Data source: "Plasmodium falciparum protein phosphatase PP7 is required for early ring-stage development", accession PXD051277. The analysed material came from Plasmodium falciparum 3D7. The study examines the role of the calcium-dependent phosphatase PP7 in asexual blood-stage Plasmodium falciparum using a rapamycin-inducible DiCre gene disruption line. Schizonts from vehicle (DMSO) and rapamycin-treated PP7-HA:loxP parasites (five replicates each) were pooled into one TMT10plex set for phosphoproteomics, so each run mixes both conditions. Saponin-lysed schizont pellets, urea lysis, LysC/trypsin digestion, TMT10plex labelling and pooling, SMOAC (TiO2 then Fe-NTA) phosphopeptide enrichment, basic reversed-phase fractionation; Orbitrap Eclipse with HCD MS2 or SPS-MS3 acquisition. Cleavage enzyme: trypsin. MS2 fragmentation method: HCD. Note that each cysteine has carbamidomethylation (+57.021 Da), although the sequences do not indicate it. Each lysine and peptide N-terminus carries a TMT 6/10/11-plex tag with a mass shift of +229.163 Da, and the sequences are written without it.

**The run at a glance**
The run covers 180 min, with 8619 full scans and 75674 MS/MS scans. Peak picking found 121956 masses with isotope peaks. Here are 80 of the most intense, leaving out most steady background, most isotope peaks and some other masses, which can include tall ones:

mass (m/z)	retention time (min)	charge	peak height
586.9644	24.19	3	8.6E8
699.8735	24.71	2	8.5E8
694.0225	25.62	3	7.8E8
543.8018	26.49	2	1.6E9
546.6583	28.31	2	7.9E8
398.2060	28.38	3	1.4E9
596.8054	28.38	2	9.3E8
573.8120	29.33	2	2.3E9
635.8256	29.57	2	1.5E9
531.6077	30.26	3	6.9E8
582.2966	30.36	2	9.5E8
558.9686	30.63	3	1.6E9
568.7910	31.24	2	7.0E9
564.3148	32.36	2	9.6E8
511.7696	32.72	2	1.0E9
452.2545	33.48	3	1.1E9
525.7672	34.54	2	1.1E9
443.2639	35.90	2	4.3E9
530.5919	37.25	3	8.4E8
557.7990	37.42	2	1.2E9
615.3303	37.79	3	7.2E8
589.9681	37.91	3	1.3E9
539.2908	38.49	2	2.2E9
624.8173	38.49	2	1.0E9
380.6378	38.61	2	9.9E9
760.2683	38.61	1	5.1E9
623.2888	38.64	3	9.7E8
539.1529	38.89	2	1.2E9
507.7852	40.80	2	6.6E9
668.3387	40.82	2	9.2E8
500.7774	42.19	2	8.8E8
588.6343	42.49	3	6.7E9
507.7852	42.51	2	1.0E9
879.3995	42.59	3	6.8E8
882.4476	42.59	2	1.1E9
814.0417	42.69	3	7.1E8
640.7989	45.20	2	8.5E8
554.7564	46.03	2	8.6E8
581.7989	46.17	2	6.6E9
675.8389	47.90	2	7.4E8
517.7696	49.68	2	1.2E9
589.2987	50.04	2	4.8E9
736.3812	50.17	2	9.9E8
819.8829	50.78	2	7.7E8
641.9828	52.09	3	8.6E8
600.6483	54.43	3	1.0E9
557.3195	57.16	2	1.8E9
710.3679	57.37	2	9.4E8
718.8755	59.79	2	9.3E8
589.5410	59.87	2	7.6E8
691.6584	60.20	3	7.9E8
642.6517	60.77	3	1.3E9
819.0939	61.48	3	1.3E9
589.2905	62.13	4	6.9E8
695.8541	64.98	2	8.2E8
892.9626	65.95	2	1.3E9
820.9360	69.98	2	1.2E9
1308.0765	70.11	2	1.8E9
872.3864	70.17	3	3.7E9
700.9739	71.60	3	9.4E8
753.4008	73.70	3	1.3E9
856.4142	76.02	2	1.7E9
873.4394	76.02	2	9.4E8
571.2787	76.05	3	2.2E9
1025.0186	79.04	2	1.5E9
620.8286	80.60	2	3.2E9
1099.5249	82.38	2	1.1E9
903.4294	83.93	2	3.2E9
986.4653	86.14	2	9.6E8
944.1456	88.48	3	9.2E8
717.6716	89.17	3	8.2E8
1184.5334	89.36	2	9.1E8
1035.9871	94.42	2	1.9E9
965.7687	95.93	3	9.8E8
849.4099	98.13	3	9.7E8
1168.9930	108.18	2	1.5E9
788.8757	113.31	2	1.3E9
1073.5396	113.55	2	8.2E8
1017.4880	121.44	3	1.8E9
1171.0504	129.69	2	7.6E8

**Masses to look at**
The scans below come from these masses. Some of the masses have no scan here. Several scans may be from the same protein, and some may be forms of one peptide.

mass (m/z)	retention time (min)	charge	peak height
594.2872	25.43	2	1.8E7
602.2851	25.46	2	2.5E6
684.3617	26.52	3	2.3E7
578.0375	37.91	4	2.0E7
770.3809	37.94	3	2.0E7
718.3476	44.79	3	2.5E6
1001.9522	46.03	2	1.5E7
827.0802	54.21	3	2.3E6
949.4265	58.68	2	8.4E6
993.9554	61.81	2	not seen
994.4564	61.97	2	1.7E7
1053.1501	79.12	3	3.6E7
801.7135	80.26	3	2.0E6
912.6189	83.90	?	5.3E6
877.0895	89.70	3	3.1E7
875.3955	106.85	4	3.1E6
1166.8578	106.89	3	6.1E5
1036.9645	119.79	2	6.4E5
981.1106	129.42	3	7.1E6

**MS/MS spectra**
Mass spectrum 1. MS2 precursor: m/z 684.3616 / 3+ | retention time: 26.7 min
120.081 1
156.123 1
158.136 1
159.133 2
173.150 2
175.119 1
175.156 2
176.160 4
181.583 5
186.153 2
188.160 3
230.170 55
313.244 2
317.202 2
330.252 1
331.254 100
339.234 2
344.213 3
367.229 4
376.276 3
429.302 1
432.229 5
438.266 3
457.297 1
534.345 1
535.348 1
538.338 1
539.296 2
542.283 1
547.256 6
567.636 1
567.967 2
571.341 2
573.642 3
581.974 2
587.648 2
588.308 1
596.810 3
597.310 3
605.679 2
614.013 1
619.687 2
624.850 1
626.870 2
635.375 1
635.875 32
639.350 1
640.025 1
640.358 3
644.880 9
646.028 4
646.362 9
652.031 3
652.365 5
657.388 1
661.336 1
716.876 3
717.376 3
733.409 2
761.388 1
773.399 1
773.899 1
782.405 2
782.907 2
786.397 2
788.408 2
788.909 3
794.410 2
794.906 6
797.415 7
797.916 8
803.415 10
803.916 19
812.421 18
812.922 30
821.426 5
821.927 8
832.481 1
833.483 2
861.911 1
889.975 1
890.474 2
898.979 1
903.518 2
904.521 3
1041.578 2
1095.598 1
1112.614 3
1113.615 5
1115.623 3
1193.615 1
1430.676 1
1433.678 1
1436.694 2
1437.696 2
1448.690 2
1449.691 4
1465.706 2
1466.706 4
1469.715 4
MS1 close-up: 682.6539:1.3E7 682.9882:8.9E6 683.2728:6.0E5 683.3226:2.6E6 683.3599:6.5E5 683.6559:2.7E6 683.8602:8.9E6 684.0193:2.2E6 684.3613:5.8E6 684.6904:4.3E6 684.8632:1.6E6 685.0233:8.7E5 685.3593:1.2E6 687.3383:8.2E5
ID: not identified

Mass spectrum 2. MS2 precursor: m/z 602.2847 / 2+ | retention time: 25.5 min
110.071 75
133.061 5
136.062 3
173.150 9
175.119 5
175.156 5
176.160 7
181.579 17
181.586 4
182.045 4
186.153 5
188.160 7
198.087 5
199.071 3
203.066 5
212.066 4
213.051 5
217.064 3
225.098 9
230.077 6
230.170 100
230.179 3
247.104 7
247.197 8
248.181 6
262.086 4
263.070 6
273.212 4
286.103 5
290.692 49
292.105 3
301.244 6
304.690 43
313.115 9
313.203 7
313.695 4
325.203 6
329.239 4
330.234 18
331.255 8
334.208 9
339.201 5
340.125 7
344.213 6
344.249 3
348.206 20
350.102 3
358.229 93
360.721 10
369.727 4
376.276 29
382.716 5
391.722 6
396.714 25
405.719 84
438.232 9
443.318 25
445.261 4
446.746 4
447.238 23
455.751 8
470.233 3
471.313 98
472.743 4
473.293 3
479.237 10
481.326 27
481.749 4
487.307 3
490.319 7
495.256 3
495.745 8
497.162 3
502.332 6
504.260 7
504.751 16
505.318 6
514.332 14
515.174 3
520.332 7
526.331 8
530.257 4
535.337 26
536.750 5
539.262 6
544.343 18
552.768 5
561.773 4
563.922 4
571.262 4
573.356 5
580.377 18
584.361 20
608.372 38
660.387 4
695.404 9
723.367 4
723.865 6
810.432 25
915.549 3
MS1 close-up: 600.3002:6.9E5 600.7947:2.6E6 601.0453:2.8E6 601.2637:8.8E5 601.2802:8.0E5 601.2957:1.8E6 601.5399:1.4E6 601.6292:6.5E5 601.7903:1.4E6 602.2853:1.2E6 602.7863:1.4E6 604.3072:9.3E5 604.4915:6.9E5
ID: QIHSDM(ox)NN (prob. 99%)
Labelled peaks:
mz,ion
110.071,imm H
133.061,y(1)
203.066,int. SD
225.098,int. HS
230.077,y(2)-NH3
230.170,tag ion
247.104,y(2)
262.086,int. M(ox)N
263.070,int. DM(ox)
330.234,a(1)
339.201,b(4)-H2O++
340.125,int. HSD
348.206,b(4)++
350.102,int. SDM(ox)
358.229,b(1)
396.714,b(5)-H2O++
405.719,b(5)++
443.318,a(2)
470.233,b(6)-H2O++
471.313,b(2)
479.237,b(6)++
580.377,a(3)
608.372,b(3)
695.404,b(4)
810.432,b(5)

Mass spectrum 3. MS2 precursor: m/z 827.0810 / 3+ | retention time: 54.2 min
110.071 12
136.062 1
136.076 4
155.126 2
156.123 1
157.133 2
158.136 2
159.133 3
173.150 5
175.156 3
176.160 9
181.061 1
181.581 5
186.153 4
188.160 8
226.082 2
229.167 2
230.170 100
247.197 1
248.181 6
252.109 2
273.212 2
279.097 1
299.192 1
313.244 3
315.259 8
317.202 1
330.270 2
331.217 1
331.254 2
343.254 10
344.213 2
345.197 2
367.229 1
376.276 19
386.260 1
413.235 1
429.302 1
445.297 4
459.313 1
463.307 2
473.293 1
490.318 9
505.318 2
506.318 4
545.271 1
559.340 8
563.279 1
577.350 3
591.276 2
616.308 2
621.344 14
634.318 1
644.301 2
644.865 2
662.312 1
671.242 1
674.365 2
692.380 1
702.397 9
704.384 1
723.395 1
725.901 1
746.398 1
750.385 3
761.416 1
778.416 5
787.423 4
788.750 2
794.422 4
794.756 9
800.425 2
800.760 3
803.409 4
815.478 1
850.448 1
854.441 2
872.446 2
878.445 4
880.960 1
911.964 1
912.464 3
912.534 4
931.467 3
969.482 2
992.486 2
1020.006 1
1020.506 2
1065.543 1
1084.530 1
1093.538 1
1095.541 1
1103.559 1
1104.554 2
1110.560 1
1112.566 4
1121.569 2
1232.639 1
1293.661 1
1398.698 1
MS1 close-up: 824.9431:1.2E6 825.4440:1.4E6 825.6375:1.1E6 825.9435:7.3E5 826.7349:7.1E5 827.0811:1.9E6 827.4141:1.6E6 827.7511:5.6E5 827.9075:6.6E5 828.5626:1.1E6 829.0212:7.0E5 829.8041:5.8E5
ID: LYDEQNTKQEDNS(ph)K (prob. 99%)
Labelled peaks:
mz,ion
136.076,imm Y
230.170,tag ion
315.259,a(1)
343.254,b(1)
376.276,y(1)
445.297,y(2)-H3PO4
506.318,b(2)
559.340,y(3)-H3PO4
621.344,b(3)
644.865,y(7)-H3PO4++
674.365,y(4)-H3PO4
725.901,b(8)++
750.385,b(4)
794.422,p-H3PO4+++
794.756,p-H3PO4+++ 13C
803.409,y(5)-H3PO4
850.448,a(5)
878.445,b(5)
880.960,y(11)-H3PO4++
911.964,b(11)++
931.467,y(6)-H3PO4
992.486,b(6)
1020.006,y(13)-H3PO4++
1020.506,y(13)-H3PO4++ 13C
1065.543,a(7)
1093.538,b(7)

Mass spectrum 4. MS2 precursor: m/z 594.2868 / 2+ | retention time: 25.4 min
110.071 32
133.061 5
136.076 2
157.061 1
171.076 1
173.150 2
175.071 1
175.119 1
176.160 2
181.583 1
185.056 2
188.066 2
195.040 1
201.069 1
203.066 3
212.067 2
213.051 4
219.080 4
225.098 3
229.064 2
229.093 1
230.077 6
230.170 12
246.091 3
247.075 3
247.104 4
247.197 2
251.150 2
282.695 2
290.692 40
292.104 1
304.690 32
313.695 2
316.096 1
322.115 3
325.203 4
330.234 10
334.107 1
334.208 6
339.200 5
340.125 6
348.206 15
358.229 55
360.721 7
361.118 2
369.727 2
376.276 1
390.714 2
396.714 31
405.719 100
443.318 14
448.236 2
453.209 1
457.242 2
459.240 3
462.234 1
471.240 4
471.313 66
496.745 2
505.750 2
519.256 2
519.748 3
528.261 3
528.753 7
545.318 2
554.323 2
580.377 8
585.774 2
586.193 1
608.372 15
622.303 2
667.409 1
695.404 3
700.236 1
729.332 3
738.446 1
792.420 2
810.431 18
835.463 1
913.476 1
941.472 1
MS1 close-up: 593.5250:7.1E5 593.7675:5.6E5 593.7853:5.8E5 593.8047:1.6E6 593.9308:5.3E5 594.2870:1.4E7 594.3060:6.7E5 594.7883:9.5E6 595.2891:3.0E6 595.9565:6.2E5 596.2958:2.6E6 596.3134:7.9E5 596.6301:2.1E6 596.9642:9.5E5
Compared with scan 2, the neutral mass is about 16.00 Da lighter. The peaks in common include that scan's b(2), b(3), b(4), b(4)++, b(5), b(5)++, y(1) and y(2). Moved by the same mass, divided by the ion's charge: scan 2's b(6)++ to 471.240.
ID: QIHSDMNN (prob. 99%)
Labelled peaks:
mz,ion
110.071,imm H
133.061,y(1)
175.071,int. SD-CO
185.056,int. SD-H2O
203.066,int. SD
219.080,int. DM-CO
225.098,int. HS
229.093,y(2)-H2O
230.077,y(2)-NH3
230.170,tag ion
246.091,int. MN
247.075,int. DM
247.104,y(2)
251.150,int. IH
316.096,int. SDM-H2O
322.115,int. HSD-H2O
330.234,a(1)
334.107,int. SDM
339.200,b(4)-H2O++
340.125,int. HSD
348.206,b(4)++
358.229,b(1)
361.118,y(3)-NH3
396.714,b(5)-H2O++
405.719,b(5)++
443.318,a(2)
453.209,int. IHSD
462.234,b(6)-H2O++
471.240,b(6)++
471.313,b(2)
519.256,b(7)-H2O++
519.748,b(7)-NH3++
528.261,b(7)++
580.377,a(3)
585.774,p-NH3++
608.372,b(3)
667.409,a(4)
695.404,b(4)
700.236,y(6)-NH3
792.420,b(5)-H2O
810.431,b(5)
913.476,a(6)
941.472,b(6)

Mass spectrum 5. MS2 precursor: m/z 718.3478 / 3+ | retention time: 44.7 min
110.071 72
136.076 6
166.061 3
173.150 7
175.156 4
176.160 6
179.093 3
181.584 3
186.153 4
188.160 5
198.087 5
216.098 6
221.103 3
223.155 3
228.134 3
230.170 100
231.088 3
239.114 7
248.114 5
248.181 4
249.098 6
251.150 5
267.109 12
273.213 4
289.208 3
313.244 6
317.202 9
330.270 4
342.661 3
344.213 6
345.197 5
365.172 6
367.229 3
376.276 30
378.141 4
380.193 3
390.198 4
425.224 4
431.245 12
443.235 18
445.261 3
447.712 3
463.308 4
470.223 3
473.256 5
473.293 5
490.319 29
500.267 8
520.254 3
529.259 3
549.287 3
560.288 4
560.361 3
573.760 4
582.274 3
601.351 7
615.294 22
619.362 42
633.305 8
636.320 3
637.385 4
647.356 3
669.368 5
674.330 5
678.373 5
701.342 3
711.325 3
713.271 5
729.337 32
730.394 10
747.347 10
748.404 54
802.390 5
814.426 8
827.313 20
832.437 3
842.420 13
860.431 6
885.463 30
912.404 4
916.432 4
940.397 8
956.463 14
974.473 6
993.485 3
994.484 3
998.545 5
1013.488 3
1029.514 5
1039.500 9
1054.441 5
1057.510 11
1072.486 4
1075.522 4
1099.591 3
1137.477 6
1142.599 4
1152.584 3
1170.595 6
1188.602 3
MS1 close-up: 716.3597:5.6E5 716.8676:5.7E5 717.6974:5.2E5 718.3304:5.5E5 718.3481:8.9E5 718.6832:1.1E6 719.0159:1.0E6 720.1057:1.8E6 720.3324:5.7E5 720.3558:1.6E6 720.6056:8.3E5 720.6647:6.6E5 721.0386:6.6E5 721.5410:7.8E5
ID: SNS(ph)DNLNTLHEENK (prob. 99%)
Labelled peaks:
mz,ion
110.071,imm H
198.087,int. NT-H2O
216.098,int. NT
223.155,int. LH-CO
228.134,int. NL
230.170,tag ion
239.114,int. HE-CO
249.098,int. HE-H2O
251.150,int. LH
267.109,int. HE
289.208,a(1)
317.202,b(1)
376.276,y(1)
380.193,int. LHE
431.245,b(2)
443.235,y(5)++
473.293,y(2)-NH3
490.319,y(2)
500.267,b(3)-H3PO4
601.351,y(3)-H2O
615.294,b(4)-H3PO4
619.362,y(3)
713.271,b(4)
729.337,b(5)-H3PO4
730.394,y(4)-H2O
748.404,y(4)
827.313,b(5)
842.420,b(6)-H3PO4
885.463,y(5)
912.404,a(6)
940.397,b(6)
956.463,b(7)-H3PO4
998.545,y(6)
1054.441,b(7)
1057.510,b(8)-H3PO4
1099.591,y(7)
1137.477,b(8)-H2O
1170.595,b(9)-H3PO4

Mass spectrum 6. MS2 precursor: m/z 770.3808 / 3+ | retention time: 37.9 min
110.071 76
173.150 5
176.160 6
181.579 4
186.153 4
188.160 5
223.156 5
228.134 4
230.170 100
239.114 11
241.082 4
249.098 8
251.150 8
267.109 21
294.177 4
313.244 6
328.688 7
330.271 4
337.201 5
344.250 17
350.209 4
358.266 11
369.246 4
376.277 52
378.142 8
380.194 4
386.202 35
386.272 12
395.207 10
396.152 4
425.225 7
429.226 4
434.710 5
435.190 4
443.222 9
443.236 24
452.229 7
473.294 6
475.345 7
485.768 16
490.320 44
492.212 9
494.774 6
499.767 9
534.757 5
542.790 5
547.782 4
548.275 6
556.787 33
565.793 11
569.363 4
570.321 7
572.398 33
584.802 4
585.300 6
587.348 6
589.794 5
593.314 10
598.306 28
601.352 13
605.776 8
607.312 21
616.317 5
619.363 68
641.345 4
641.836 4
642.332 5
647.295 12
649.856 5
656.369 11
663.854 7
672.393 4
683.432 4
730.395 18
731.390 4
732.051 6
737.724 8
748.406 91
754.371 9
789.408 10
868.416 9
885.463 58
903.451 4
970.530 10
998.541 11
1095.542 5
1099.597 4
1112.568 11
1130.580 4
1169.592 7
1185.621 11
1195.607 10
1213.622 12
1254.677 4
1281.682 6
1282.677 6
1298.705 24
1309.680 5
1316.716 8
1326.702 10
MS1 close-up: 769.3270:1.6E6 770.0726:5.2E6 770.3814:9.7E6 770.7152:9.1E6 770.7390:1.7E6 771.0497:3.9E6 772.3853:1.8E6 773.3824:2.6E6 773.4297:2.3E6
Against scan 5, the neutral mass is about 156.10 Da heavier. Shared peaks include that scan's y(1), y(2), y(3), y(4), y(5), y(5)++, y(6) and y(7). Moved by the same mass: scan 5's b(2) to 587.348 (b(3) here).
ID: RSNS(ph)DNLNTLHEENK (prob. 98%)
Labelled peaks:
mz,ion
110.071,imm H
223.156,int. LH-CO
228.134,int. NL
230.170,tag ion
239.114,int. HE-CO
249.098,int. HE-H2O
251.150,int. LH
267.109,int. HE
294.177,b(3)++
328.688,b(4)-H3PO4++
358.266,y(1)-H2O
376.277,y(1)
378.142,int. HEE-H2O
380.194,int. LHE
386.202,b(5)-H3PO4++
386.272,b(1)
396.152,int. HEE
435.190,b(5)++
443.222,b(6)-H3PO4++
443.236,y(5)++
490.320,y(2)
492.212,b(6)++
499.767,b(7)-H3PO4++
556.787,b(8)-H3PO4++
570.321,b(3)-NH3
587.348,b(3)
601.352,y(3)-H2O
605.776,b(8)++
619.363,y(3)
647.295,b(9)-H2O++
656.369,b(4)-H3PO4
730.395,y(4)-H2O
737.724,p-H3PO4+++
748.406,y(4)
885.463,y(5)
998.541,y(6)
1099.597,y(7)
1112.568,b(8)-H3PO4

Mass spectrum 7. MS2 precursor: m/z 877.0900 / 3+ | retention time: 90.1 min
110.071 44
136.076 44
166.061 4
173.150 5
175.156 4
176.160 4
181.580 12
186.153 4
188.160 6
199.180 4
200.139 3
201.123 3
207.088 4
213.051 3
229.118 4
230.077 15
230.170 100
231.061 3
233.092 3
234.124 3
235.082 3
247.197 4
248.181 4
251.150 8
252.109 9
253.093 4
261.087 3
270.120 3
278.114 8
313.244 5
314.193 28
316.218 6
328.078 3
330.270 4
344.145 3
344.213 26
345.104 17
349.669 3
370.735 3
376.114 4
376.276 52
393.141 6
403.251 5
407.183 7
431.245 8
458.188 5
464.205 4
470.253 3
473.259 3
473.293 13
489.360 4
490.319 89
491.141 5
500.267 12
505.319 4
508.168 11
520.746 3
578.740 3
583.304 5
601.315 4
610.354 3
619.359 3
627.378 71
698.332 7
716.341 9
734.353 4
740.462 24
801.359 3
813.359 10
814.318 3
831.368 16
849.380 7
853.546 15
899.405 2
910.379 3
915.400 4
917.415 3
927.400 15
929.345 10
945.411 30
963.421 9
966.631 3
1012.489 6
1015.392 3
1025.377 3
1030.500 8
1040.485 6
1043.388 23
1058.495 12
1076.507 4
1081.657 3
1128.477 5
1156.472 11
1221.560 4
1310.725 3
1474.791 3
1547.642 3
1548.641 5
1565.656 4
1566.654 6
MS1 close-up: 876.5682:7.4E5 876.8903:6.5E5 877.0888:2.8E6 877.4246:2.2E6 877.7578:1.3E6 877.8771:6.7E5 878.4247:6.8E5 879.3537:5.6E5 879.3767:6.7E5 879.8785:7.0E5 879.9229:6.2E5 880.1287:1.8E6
ID: NSS(ph)TDDNIYNDDILIHNK (prob. 75%); NSST(ph)DDNIYNDDILIHNK (prob. 20%)
The peaks do not settle the modification site.
Labelled peaks (top candidate):
mz,ion
110.071,imm H
136.076,imm Y
201.123,int. DI-CO
229.118,int. DI
230.077,int. DN
230.170,tag ion
231.061,int. DD
251.150,int. IH
252.109,int. HN
278.114,int. YN
314.193,y(3)++
316.218,a(1)
344.145,int. DDI
344.213,b(1)
345.104,int. DDN
370.735,y(4)++
376.276,y(1)
393.141,int. YND
403.251,a(2)
431.245,b(2)
458.188,int. DDNI
473.293,y(2)-NH3
490.319,y(2)
500.267,b(3)-H3PO4
508.168,int. YNDD
601.315,b(4)-H3PO4
610.354,y(3)-NH3
627.378,y(3)
716.341,b(5)-H3PO4
740.462,y(4)
814.318,b(5)
831.368,b(6)-H3PO4
853.546,y(5)
929.345,b(6)
945.411,b(7)-H3PO4
966.631,y(6)
1015.392,a(7)
1025.377,b(7)-H2O
1043.388,b(7)
1058.495,b(8)-H3PO4
1081.657,y(7)
1128.477,a(8)
1156.472,b(8)
1221.560,b(9)-H3PO4
1310.725,y(9)
1565.656,b(12)-H3PO4
1566.654,b(12)-H3PO4 13C

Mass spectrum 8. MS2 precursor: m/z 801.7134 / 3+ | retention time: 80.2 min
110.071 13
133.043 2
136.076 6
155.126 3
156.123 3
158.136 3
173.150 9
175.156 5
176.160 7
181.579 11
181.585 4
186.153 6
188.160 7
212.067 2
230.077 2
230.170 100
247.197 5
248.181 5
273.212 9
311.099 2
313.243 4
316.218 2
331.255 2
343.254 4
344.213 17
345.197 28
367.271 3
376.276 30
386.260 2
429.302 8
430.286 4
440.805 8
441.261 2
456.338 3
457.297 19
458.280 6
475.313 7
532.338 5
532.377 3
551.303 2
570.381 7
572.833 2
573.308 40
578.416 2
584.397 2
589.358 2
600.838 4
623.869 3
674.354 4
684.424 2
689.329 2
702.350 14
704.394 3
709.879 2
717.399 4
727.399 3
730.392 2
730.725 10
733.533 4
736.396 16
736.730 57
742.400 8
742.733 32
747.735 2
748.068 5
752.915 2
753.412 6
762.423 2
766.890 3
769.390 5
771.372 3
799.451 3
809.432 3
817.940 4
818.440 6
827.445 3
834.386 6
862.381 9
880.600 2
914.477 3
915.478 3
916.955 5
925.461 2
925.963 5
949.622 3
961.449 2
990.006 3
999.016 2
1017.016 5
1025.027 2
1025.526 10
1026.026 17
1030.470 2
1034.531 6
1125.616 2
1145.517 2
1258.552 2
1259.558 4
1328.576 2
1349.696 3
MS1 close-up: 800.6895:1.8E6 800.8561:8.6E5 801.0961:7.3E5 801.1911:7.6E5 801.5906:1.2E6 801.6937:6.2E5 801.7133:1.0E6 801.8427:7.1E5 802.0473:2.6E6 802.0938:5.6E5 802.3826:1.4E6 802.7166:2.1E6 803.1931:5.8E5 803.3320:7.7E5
ID: DLDECVS(ph)NNS(ph)FKK (prob. 99%)
Labelled peaks:
mz,ion
133.043,imm C(cam)
230.170,tag ion
345.197,b(1)
367.271,y(2)++
376.276,y(1)
430.286,a(2)
440.805,y(3)++
458.280,b(2)
475.313,y(4)-H3PO4++
532.338,y(5)-H3PO4++
573.308,b(3)
589.358,y(6)-H3PO4++
674.354,a(4)
702.350,b(4)
733.533,y(2)
834.386,a(5)
862.381,b(5)
880.600,y(3)
949.622,y(4)-H3PO4
961.449,b(6)
1030.470,b(7)-H3PO4
1258.552,b(9)-H3PO4

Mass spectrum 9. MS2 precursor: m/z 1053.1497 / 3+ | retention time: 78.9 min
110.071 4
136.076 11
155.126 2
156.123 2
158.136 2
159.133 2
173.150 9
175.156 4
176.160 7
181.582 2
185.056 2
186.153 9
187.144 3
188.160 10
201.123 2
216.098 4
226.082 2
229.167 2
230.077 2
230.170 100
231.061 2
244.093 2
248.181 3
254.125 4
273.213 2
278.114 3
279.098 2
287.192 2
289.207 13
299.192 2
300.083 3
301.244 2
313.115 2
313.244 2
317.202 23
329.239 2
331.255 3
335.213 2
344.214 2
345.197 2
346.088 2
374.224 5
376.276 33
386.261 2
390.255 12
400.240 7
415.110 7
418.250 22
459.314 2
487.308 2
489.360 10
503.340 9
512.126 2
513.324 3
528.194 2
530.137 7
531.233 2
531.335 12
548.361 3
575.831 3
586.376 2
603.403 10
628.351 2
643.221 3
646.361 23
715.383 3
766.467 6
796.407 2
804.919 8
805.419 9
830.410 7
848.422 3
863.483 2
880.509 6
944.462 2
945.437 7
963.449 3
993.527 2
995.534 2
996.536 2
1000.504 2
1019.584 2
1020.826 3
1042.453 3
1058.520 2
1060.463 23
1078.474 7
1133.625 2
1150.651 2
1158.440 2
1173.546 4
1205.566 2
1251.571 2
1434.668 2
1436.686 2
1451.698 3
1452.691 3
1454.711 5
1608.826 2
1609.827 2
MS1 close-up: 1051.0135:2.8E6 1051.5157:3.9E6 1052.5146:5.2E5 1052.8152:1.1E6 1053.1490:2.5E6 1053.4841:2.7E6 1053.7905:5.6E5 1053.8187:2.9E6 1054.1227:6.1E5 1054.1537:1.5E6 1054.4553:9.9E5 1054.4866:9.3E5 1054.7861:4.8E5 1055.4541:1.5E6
ID: STLDS(ph)DDDIYDNTNENRNYNIK (prob. 95%); STLDSDDDIY(ph)DNTNENRNYNIK (prob. 5%)
The peaks do not settle the modification site.
Labelled peaks (top candidate):
mz,ion
136.076,imm Y
216.098,int. NT
226.082,int. NE-H2O
230.077,int. DN
230.170,tag ion
231.061,int. DD
244.093,int. NE
278.114,int. NY
279.098,int. YD
289.207,a(1)
317.202,b(1)
346.088,int. DDD
376.276,y(1)
390.255,a(2)
400.240,b(2)-H2O
418.250,b(2)
489.360,y(2)
503.340,a(3)
513.324,b(3)-H2O
531.335,b(3)
575.831,y(7)++
586.376,y(3)-NH3
603.403,y(3)
628.351,b(4)-H2O
646.361,b(4)
715.383,b(5)-H3PO4
766.467,y(4)
796.407,y(11)-NH3++
804.919,y(11)++
805.419,y(11)++ 13C
830.410,b(6)-H3PO4
863.483,y(5)-NH3
880.509,y(5)
945.437,b(7)-H3PO4
1000.504,y(14)++
1019.584,y(6)-NH3
1060.463,b(8)-H3PO4
1133.625,y(7)-NH3
1150.651,y(7)
1158.440,b(8)
1173.546,b(9)-H3PO4
1608.826,y(11)
1609.827,y(11) 13C

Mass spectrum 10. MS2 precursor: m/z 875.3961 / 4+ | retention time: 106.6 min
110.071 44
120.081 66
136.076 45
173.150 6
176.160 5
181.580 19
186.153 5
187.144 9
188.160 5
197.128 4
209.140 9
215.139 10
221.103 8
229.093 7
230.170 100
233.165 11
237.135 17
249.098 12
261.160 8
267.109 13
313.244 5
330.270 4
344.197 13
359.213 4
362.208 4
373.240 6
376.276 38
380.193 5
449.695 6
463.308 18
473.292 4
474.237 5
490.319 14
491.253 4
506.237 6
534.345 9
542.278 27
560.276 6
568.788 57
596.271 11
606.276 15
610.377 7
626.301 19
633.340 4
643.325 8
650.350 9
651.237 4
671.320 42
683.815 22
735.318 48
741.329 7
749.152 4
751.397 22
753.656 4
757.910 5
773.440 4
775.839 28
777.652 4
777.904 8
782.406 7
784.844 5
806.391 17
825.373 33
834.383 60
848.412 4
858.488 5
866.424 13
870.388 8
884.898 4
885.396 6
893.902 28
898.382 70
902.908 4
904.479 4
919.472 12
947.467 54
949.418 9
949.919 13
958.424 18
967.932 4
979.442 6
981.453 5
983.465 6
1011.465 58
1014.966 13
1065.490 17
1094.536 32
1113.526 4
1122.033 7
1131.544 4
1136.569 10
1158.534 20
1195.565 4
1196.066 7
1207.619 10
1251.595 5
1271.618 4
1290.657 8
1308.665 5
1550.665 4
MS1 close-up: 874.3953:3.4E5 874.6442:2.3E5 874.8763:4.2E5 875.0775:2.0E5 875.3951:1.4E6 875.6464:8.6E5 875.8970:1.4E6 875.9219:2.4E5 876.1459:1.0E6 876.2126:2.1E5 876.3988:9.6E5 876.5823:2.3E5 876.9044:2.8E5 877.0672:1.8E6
ID: M(ox)NDEYLFLTLEHVS(ph)DDDNRDTCNK (prob. 99%)
Labelled peaks:
mz,ion
110.071,imm H
120.081,imm F
136.076,imm Y
187.144,int. LT-CO
197.128,int. LT-H2O
209.140,int. HV-CO
215.139,int. LT
230.170,tag ion
233.165,int. LF-CO
237.135,int. HV
249.098,int. EH-H2O
261.160,int. LF
267.109,int. EH
344.197,int. FLT-H2O
362.208,int. FLT
376.276,y(1)
380.193,int. LEH
473.292,y(2)-NH3
490.319,y(2)
491.253,b(2)
542.278,b(3)-CH4SO
560.276,y(7)-NH3++
568.788,y(7)++
606.276,b(3)
626.301,y(8)++
650.350,y(3)
671.320,b(4)-CH4SO
683.815,y(9)++
735.318,b(4)
741.329,y(10)++
751.397,y(4)
775.839,y(11)-H3PO4++
825.373,y(12)-H3PO4++
834.383,b(5)-CH4SO
848.412,y(5)-H2O
866.424,y(5)
870.388,a(5)
893.902,y(13)-H3PO4++
898.382,b(5)
947.467,b(6)-CH4SO
958.424,y(14)-H3PO4++
983.465,a(6)
1011.465,b(6)
1014.966,y(15)-H3PO4++
1065.490,y(16)-H3PO4++
1094.536,b(7)-CH4SO
1122.033,y(17)-H3PO4++
1136.569,y(7)
1158.534,b(7)
1195.565,y(18)-H3PO4++
1196.066,y(18)-H3PO4++ 13C
1207.619,b(8)-CH4SO
1251.595,y(8)
1271.618,b(8)
1308.665,b(9)-CH4SO
1550.665,y(11)-H3PO4

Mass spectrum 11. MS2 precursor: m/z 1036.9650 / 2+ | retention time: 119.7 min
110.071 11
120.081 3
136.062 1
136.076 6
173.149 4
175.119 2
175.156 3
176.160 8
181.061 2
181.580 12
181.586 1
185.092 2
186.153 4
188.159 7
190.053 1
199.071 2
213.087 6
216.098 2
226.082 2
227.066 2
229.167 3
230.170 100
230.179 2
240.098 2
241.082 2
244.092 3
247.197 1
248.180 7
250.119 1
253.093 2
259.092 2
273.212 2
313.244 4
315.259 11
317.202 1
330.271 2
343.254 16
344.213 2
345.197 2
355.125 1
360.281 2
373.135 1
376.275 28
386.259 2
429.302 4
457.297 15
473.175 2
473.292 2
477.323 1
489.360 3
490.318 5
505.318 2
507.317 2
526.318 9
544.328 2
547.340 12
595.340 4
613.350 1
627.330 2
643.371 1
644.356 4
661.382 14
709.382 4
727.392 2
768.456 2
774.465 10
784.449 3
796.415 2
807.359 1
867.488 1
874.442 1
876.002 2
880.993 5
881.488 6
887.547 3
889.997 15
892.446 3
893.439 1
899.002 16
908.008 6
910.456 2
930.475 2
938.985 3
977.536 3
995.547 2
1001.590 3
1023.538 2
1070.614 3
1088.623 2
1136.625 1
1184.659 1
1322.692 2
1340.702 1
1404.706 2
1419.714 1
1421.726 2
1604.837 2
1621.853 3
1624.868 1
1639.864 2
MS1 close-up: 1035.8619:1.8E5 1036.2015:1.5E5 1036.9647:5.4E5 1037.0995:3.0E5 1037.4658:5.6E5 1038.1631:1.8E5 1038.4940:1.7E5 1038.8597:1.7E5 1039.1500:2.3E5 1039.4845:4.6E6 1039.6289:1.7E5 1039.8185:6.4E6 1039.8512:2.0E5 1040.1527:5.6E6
ID: LNS(ph)S(ph)NS(ph)NIINGNK (prob. 70%)
Labelled peaks:
mz,ion
230.170,tag ion
315.259,a(1)
343.254,b(1)
376.275,y(1)
429.302,a(2)
457.297,b(2)
473.292,y(2)-NH3
490.318,y(2)
526.318,b(3)-H3PO4
547.340,y(3)
643.371,y(4)-H2O
644.356,y(4)-NH3
661.382,y(4)
774.465,y(5)
807.359,b(5)-H3PO4
887.547,y(6)
1001.590,y(7)
1070.614,y(8)-H3PO4
1184.659,y(9)-H3PO4

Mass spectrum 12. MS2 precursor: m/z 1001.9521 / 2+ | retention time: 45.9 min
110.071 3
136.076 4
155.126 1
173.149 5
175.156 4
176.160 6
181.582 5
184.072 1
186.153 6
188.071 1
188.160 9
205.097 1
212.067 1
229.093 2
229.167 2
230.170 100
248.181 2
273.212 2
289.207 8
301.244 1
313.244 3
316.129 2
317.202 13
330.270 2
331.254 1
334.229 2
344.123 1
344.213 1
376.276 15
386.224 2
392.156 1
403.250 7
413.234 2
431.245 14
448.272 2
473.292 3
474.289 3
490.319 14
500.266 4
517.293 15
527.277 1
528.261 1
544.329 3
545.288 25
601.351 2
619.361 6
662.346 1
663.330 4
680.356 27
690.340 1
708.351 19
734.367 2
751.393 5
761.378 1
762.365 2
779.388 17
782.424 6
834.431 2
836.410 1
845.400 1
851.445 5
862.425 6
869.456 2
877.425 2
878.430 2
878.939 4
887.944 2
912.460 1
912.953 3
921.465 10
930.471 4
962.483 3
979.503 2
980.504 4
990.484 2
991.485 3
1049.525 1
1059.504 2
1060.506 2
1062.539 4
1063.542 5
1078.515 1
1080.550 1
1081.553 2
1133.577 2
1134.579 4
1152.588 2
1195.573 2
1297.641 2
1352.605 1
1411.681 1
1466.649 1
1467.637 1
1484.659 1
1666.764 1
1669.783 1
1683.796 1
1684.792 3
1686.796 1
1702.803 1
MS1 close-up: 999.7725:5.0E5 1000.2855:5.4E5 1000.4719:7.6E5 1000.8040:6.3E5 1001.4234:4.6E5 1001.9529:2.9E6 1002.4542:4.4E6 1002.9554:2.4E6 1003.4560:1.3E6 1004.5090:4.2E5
ID: SNNYAM(ox)QS(ph)YENK (prob. 99%)
Labelled peaks:
mz,ion
136.076,imm Y
230.170,tag ion
289.207,a(1)
317.202,b(1)
376.276,y(1)
392.156,int. NNY
403.250,a(2)
413.234,b(2)-H2O
431.245,b(2)
473.292,y(2)-NH3
490.319,y(2)
517.293,a(3)
527.277,b(3)-H2O
528.261,b(3)-NH3
545.288,b(3)
601.351,y(3)-H2O
619.361,y(3)
680.356,a(4)
690.340,b(4)-H2O
708.351,b(4)
751.393,a(5)
761.378,b(5)-H2O
762.365,b(5)-NH3
779.388,b(5)
782.424,y(4)
851.445,y(5)-H3PO4
862.425,b(6)-CH4SO
979.503,y(6)-H3PO4
990.484,b(7)-CH4SO

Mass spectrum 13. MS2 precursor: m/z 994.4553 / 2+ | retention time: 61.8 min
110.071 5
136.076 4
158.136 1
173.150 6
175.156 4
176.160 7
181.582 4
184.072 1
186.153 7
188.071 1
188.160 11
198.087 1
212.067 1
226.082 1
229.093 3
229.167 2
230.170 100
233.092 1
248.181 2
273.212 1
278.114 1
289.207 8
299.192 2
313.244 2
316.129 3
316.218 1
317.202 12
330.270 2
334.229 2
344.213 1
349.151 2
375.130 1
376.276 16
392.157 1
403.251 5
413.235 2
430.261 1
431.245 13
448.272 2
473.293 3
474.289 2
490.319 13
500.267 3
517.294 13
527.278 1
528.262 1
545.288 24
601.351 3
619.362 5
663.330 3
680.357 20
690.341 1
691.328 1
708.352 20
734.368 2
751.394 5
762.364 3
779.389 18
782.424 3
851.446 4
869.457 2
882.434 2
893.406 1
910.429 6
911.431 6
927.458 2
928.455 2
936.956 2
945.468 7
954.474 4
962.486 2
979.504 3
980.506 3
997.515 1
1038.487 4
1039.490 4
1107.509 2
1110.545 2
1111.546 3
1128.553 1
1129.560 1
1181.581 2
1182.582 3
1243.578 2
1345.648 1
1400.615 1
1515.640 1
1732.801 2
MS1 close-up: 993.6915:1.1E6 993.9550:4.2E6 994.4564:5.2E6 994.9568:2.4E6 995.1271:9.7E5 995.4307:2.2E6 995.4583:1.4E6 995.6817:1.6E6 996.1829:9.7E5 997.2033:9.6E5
ID: SNNYAMQS(ph)YENK selected as M+1 (prob. 99%)
Labelled peaks:
mz,ion
136.076,imm Y
229.093,int. NN
230.170,tag ion
278.114,int. NY
289.207,a(1)
317.202,b(1)
349.151,int. NYA
376.276,y(1)
392.157,int. NNY
403.251,a(2)
413.235,b(2)-H2O
431.245,b(2)
473.293,y(2)-NH3
490.319,y(2)
517.294,a(3)
527.278,b(3)-H2O
528.262,b(3)-NH3
545.288,b(3)
601.351,y(3)-H2O
619.362,y(3)
680.357,a(4)
690.341,b(4)-H2O
691.328,b(4)-NH3
708.352,b(4)
751.394,a(5)
762.364,b(5)-NH3
779.389,b(5)
782.424,y(4)
851.446,y(5)-H3PO4
882.434,a(6)
893.406,b(6)-NH3
910.429,b(6)
911.431,b(6) 13C
979.504,y(6)-H3PO4
980.506,y(6)-H3PO4 13C
1038.487,b(7)
1039.490,b(7) 13C
1107.509,b(8)-H3PO4
1110.545,y(7)-H3PO4
1111.546,y(7)-H3PO4 13C
1181.581,y(8)-H3PO4
1182.582,y(8)-H3PO4 13C

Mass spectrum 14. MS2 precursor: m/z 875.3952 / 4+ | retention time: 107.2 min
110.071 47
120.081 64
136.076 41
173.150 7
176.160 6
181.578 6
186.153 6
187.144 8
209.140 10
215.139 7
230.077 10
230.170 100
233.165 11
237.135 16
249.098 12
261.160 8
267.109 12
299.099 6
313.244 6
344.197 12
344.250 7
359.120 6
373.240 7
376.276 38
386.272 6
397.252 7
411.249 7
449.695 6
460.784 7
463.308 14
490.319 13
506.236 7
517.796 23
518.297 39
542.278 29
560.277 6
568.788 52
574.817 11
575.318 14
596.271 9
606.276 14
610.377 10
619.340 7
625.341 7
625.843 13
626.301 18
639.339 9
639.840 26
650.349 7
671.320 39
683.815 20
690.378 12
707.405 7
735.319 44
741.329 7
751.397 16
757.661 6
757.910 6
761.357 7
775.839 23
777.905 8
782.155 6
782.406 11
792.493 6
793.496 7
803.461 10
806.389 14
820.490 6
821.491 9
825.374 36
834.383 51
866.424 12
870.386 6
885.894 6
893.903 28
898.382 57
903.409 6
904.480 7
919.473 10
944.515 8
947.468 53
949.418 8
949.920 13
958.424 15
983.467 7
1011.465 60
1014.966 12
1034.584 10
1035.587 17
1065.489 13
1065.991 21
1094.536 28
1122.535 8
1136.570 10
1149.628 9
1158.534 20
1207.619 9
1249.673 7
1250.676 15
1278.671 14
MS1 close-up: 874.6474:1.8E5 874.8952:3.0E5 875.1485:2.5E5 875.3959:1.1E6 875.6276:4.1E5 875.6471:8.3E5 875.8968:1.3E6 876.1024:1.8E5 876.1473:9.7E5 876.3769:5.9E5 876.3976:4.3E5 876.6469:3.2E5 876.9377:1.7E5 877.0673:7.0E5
Same precursor as scan 10. Recurring here: scan 10's y(3), y(4), y(5), y(7), y(7)++, y(8)++, y(9)++ and y(10)++.
ID: M(ox)NDEYLFLTLEHVS(ph)DDDNRDTCNK (prob. 99%)
Labelled peaks:
mz,ion
110.071,imm H
120.081,imm F
136.076,imm Y
187.144,int. LT-CO
209.140,int. HV-CO
215.139,int. LT
230.077,int. ND
230.170,tag ion
233.165,int. LF-CO
237.135,int. HV
249.098,int. EH-H2O
261.160,int. LF
267.109,int. EH
359.120,int. NDE
376.276,y(1)
490.319,y(2)
542.278,b(3)-CH4SO
560.277,y(7)-NH3++
568.788,y(7)++
606.276,b(3)
626.301,y(8)++
650.349,y(3)
671.320,b(4)-CH4SO
683.815,y(9)++
735.319,b(4)
741.329,y(10)++
751.397,y(4)
775.839,y(11)-H3PO4++
825.374,y(12)-H3PO4++
834.383,b(5)-CH4SO
866.424,y(5)
870.386,a(5)
893.903,y(13)-H3PO4++
898.382,b(5)
947.468,b(6)-CH4SO
958.424,y(14)-H3PO4++
983.467,a(6)
1011.465,b(6)
1014.966,y(15)-H3PO4++
1065.489,y(16)-H3PO4++
1065.991,y(16)-H3PO4++ 13C
1094.536,b(7)-CH4SO
1136.570,y(7)
1158.534,b(7)
1207.619,b(8)-CH4SO

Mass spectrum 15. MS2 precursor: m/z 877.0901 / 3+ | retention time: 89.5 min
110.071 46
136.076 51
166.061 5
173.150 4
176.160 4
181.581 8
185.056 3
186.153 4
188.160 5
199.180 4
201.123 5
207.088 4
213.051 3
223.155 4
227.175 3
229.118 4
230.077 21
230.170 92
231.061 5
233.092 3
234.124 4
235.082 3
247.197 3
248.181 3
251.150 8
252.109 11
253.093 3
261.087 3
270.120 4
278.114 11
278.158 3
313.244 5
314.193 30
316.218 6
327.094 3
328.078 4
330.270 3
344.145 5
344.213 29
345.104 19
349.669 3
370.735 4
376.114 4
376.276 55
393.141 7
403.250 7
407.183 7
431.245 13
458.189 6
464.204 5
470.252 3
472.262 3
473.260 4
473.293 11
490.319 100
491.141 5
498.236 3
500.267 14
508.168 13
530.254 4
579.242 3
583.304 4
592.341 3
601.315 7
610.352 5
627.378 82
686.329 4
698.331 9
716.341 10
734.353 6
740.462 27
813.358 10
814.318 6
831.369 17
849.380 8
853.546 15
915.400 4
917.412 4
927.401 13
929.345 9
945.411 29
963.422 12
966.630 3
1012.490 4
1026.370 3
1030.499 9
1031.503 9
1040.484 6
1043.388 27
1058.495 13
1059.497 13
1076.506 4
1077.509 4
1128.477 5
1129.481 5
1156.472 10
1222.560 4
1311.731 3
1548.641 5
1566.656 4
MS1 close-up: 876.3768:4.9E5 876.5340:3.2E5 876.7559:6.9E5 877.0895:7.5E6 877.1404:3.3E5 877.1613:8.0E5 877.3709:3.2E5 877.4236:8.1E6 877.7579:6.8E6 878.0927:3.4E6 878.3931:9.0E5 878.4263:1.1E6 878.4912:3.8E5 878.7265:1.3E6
ID: NSS(ph)TDDNIYNDDILIHNK (prob. 80%); NSST(ph)DDNIYNDDILIHNK (prob. 20%)
The peaks do not settle the modification site.
Labelled peaks (top candidate):
mz,ion
110.071,imm H
136.076,imm Y
199.180,int. IL-CO
201.123,int. DI-CO
223.155,int. IH-CO
227.175,int. IL
229.118,int. DI
230.077,int. DN
230.170,tag ion
231.061,int. DD
251.150,int. IH
252.109,int. HN
278.114,int. YN
314.193,y(3)++
316.218,a(1)
344.145,int. DDI
344.213,b(1)
345.104,int. DDN
370.735,y(4)++
376.276,y(1)
393.141,int. YND
403.250,a(2)
431.245,b(2)
458.189,int. DDNI
473.293,y(2)-NH3
490.319,y(2)
500.267,b(3)-H3PO4
508.168,int. YNDD
601.315,b(4)-H3PO4
610.352,y(3)-NH3
627.378,y(3)
716.341,b(5)-H3PO4
740.462,y(4)
814.318,b(5)
831.369,b(6)-H3PO4
853.546,y(5)
929.345,b(6)
945.411,b(7)-H3PO4
966.630,y(6)
1026.370,b(7)-NH3
1043.388,b(7)
1058.495,b(8)-H3PO4
1059.497,b(8)-H3PO4 13C
1128.477,a(8)
1129.481,a(8) 13C
1156.472,b(8)

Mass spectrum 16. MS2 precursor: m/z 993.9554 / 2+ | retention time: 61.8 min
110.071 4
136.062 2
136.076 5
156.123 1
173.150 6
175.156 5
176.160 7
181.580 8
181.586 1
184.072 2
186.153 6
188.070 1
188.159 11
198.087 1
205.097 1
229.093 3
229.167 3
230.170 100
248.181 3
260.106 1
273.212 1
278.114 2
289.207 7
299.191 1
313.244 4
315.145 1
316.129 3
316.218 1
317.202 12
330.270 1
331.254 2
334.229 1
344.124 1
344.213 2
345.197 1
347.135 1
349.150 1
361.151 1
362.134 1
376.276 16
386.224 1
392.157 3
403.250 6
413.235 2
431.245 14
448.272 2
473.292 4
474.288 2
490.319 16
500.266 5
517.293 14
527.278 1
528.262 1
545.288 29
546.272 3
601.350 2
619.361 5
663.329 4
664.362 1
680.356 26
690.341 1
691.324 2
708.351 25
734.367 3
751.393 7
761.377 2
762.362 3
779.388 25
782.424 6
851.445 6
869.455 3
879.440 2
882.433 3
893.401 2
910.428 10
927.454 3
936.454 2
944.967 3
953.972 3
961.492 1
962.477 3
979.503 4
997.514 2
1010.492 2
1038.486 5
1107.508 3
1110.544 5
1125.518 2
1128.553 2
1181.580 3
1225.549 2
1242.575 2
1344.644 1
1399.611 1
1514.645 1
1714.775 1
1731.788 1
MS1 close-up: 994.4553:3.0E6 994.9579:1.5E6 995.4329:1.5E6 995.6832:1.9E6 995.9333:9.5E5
Compared with scan 12, this peptide measures about 15.99 Da lighter. The peaks in common include scan 12's b(2), b(3), b(4), b(5), y(1), y(2), y(3) and y(4).
ID: SNNYAMQS(ph)YENK (prob. 99%)
Labelled peaks:
mz,ion
136.076,imm Y
229.093,int. NN
230.170,tag ion
260.106,int. MQ
278.114,int. NY
289.207,a(1)
317.202,b(1)
349.150,int. NYA
376.276,y(1)
392.157,int. NNY
403.250,a(2)
413.235,b(2)-H2O
431.245,b(2)
473.292,y(2)-NH3
490.319,y(2)
517.293,a(3)
527.278,b(3)-H2O
528.262,b(3)-NH3
545.288,b(3)
601.350,y(3)-H2O
619.361,y(3)
680.356,a(4)
690.341,b(4)-H2O
691.324,b(4)-NH3
708.351,b(4)
751.393,a(5)
761.377,b(5)-H2O
762.362,b(5)-NH3
779.388,b(5)
782.424,y(4)
851.445,y(5)-H3PO4
882.433,a(6)
893.401,b(6)-NH3
910.428,b(6)
944.967,p-H3PO4++
979.503,y(6)-H3PO4
1010.492,a(7)
1038.486,b(7)
1107.508,b(8)-H3PO4
1110.544,y(7)-H3PO4
1181.580,y(8)-H3PO4
1344.644,y(9)-H3PO4
1399.611,b(10)-H3PO4

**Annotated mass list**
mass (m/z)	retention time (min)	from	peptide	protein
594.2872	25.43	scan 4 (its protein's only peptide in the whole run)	QIHSDMNN	Stomatin-like protein, putative (O77376) (rests on one peptide)
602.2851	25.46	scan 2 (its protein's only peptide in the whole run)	QIHSDM(ox)NN	Stomatin-like protein, putative (O77376) (rests on one peptide)
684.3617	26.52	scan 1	unknown	-
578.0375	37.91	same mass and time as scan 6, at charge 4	RSNS(ph)DNLNTLHEENK	DnaJ protein, putative (Q8ILY2)
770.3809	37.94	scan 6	RSNS(ph)DNLNTLHEENK	DnaJ protein, putative (Q8ILY2)
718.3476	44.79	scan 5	SNS(ph)DNLNTLHEENK	DnaJ protein, putative (Q8ILY2)
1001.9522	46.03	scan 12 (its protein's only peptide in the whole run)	SNNYAM(ox)QS(ph)YENK	RNA-binding protein, putative (C6KSN1) (rests on one peptide)
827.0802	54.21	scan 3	LYDEQNTKQEDNS(ph)K	DnaJ protein, putative (Q8ILY2)
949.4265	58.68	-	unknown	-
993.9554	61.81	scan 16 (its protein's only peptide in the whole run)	SNNYAMQS(ph)YENK	RNA-binding protein, putative (C6KSN1) (rests on one peptide)
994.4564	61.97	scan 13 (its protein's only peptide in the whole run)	SNNYAMQS(ph)YENK selected as M+1	RNA-binding protein, putative (C6KSN1) (rests on one peptide)
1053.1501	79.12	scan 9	STLDS(ph)DDDIYDNTNENRNYNIK (site uncertain)	Uncharacterized protein (C0H5K3)
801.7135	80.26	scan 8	DLDECVS(ph)NNS(ph)FKK	Uncharacterized protein (C0H5K3)
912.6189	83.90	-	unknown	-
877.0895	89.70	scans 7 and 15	NSS(ph)TDDNIYNDDILIHNK (site uncertain)	DnaJ protein, putative (Q8ILY2)
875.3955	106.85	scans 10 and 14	M(ox)NDEYLFLTLEHVS(ph)DDDNRDTCNK	Uncharacterized protein (C0H5K3)
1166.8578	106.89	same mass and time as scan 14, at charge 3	M(ox)NDEYLFLTLEHVS(ph)DDDNRDTCNK	Uncharacterized protein (C0H5K3)
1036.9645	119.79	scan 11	LNS(ph)S(ph)NS(ph)NIINGNK (uncertain)	Uncharacterized protein (C0H5K3), if the peptide is right
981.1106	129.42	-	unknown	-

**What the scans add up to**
- Scans 3, 5, 6, 7 and 15: 4 peptides of DnaJ protein, putative (PF3D7_1411300, Q8ILY2). These scans cover residues 211-228, 321-334 and 360-374 of its 568 residues.
- Scans 8, 9, 10 and 14: 3 peptides of Uncharacterized protein (PF3D7_1362800, C0H5K3). These scans cover residues 960-983, 1569-1581 and 1710-1731 of its 2183 residues. Scan 11 may belong here too.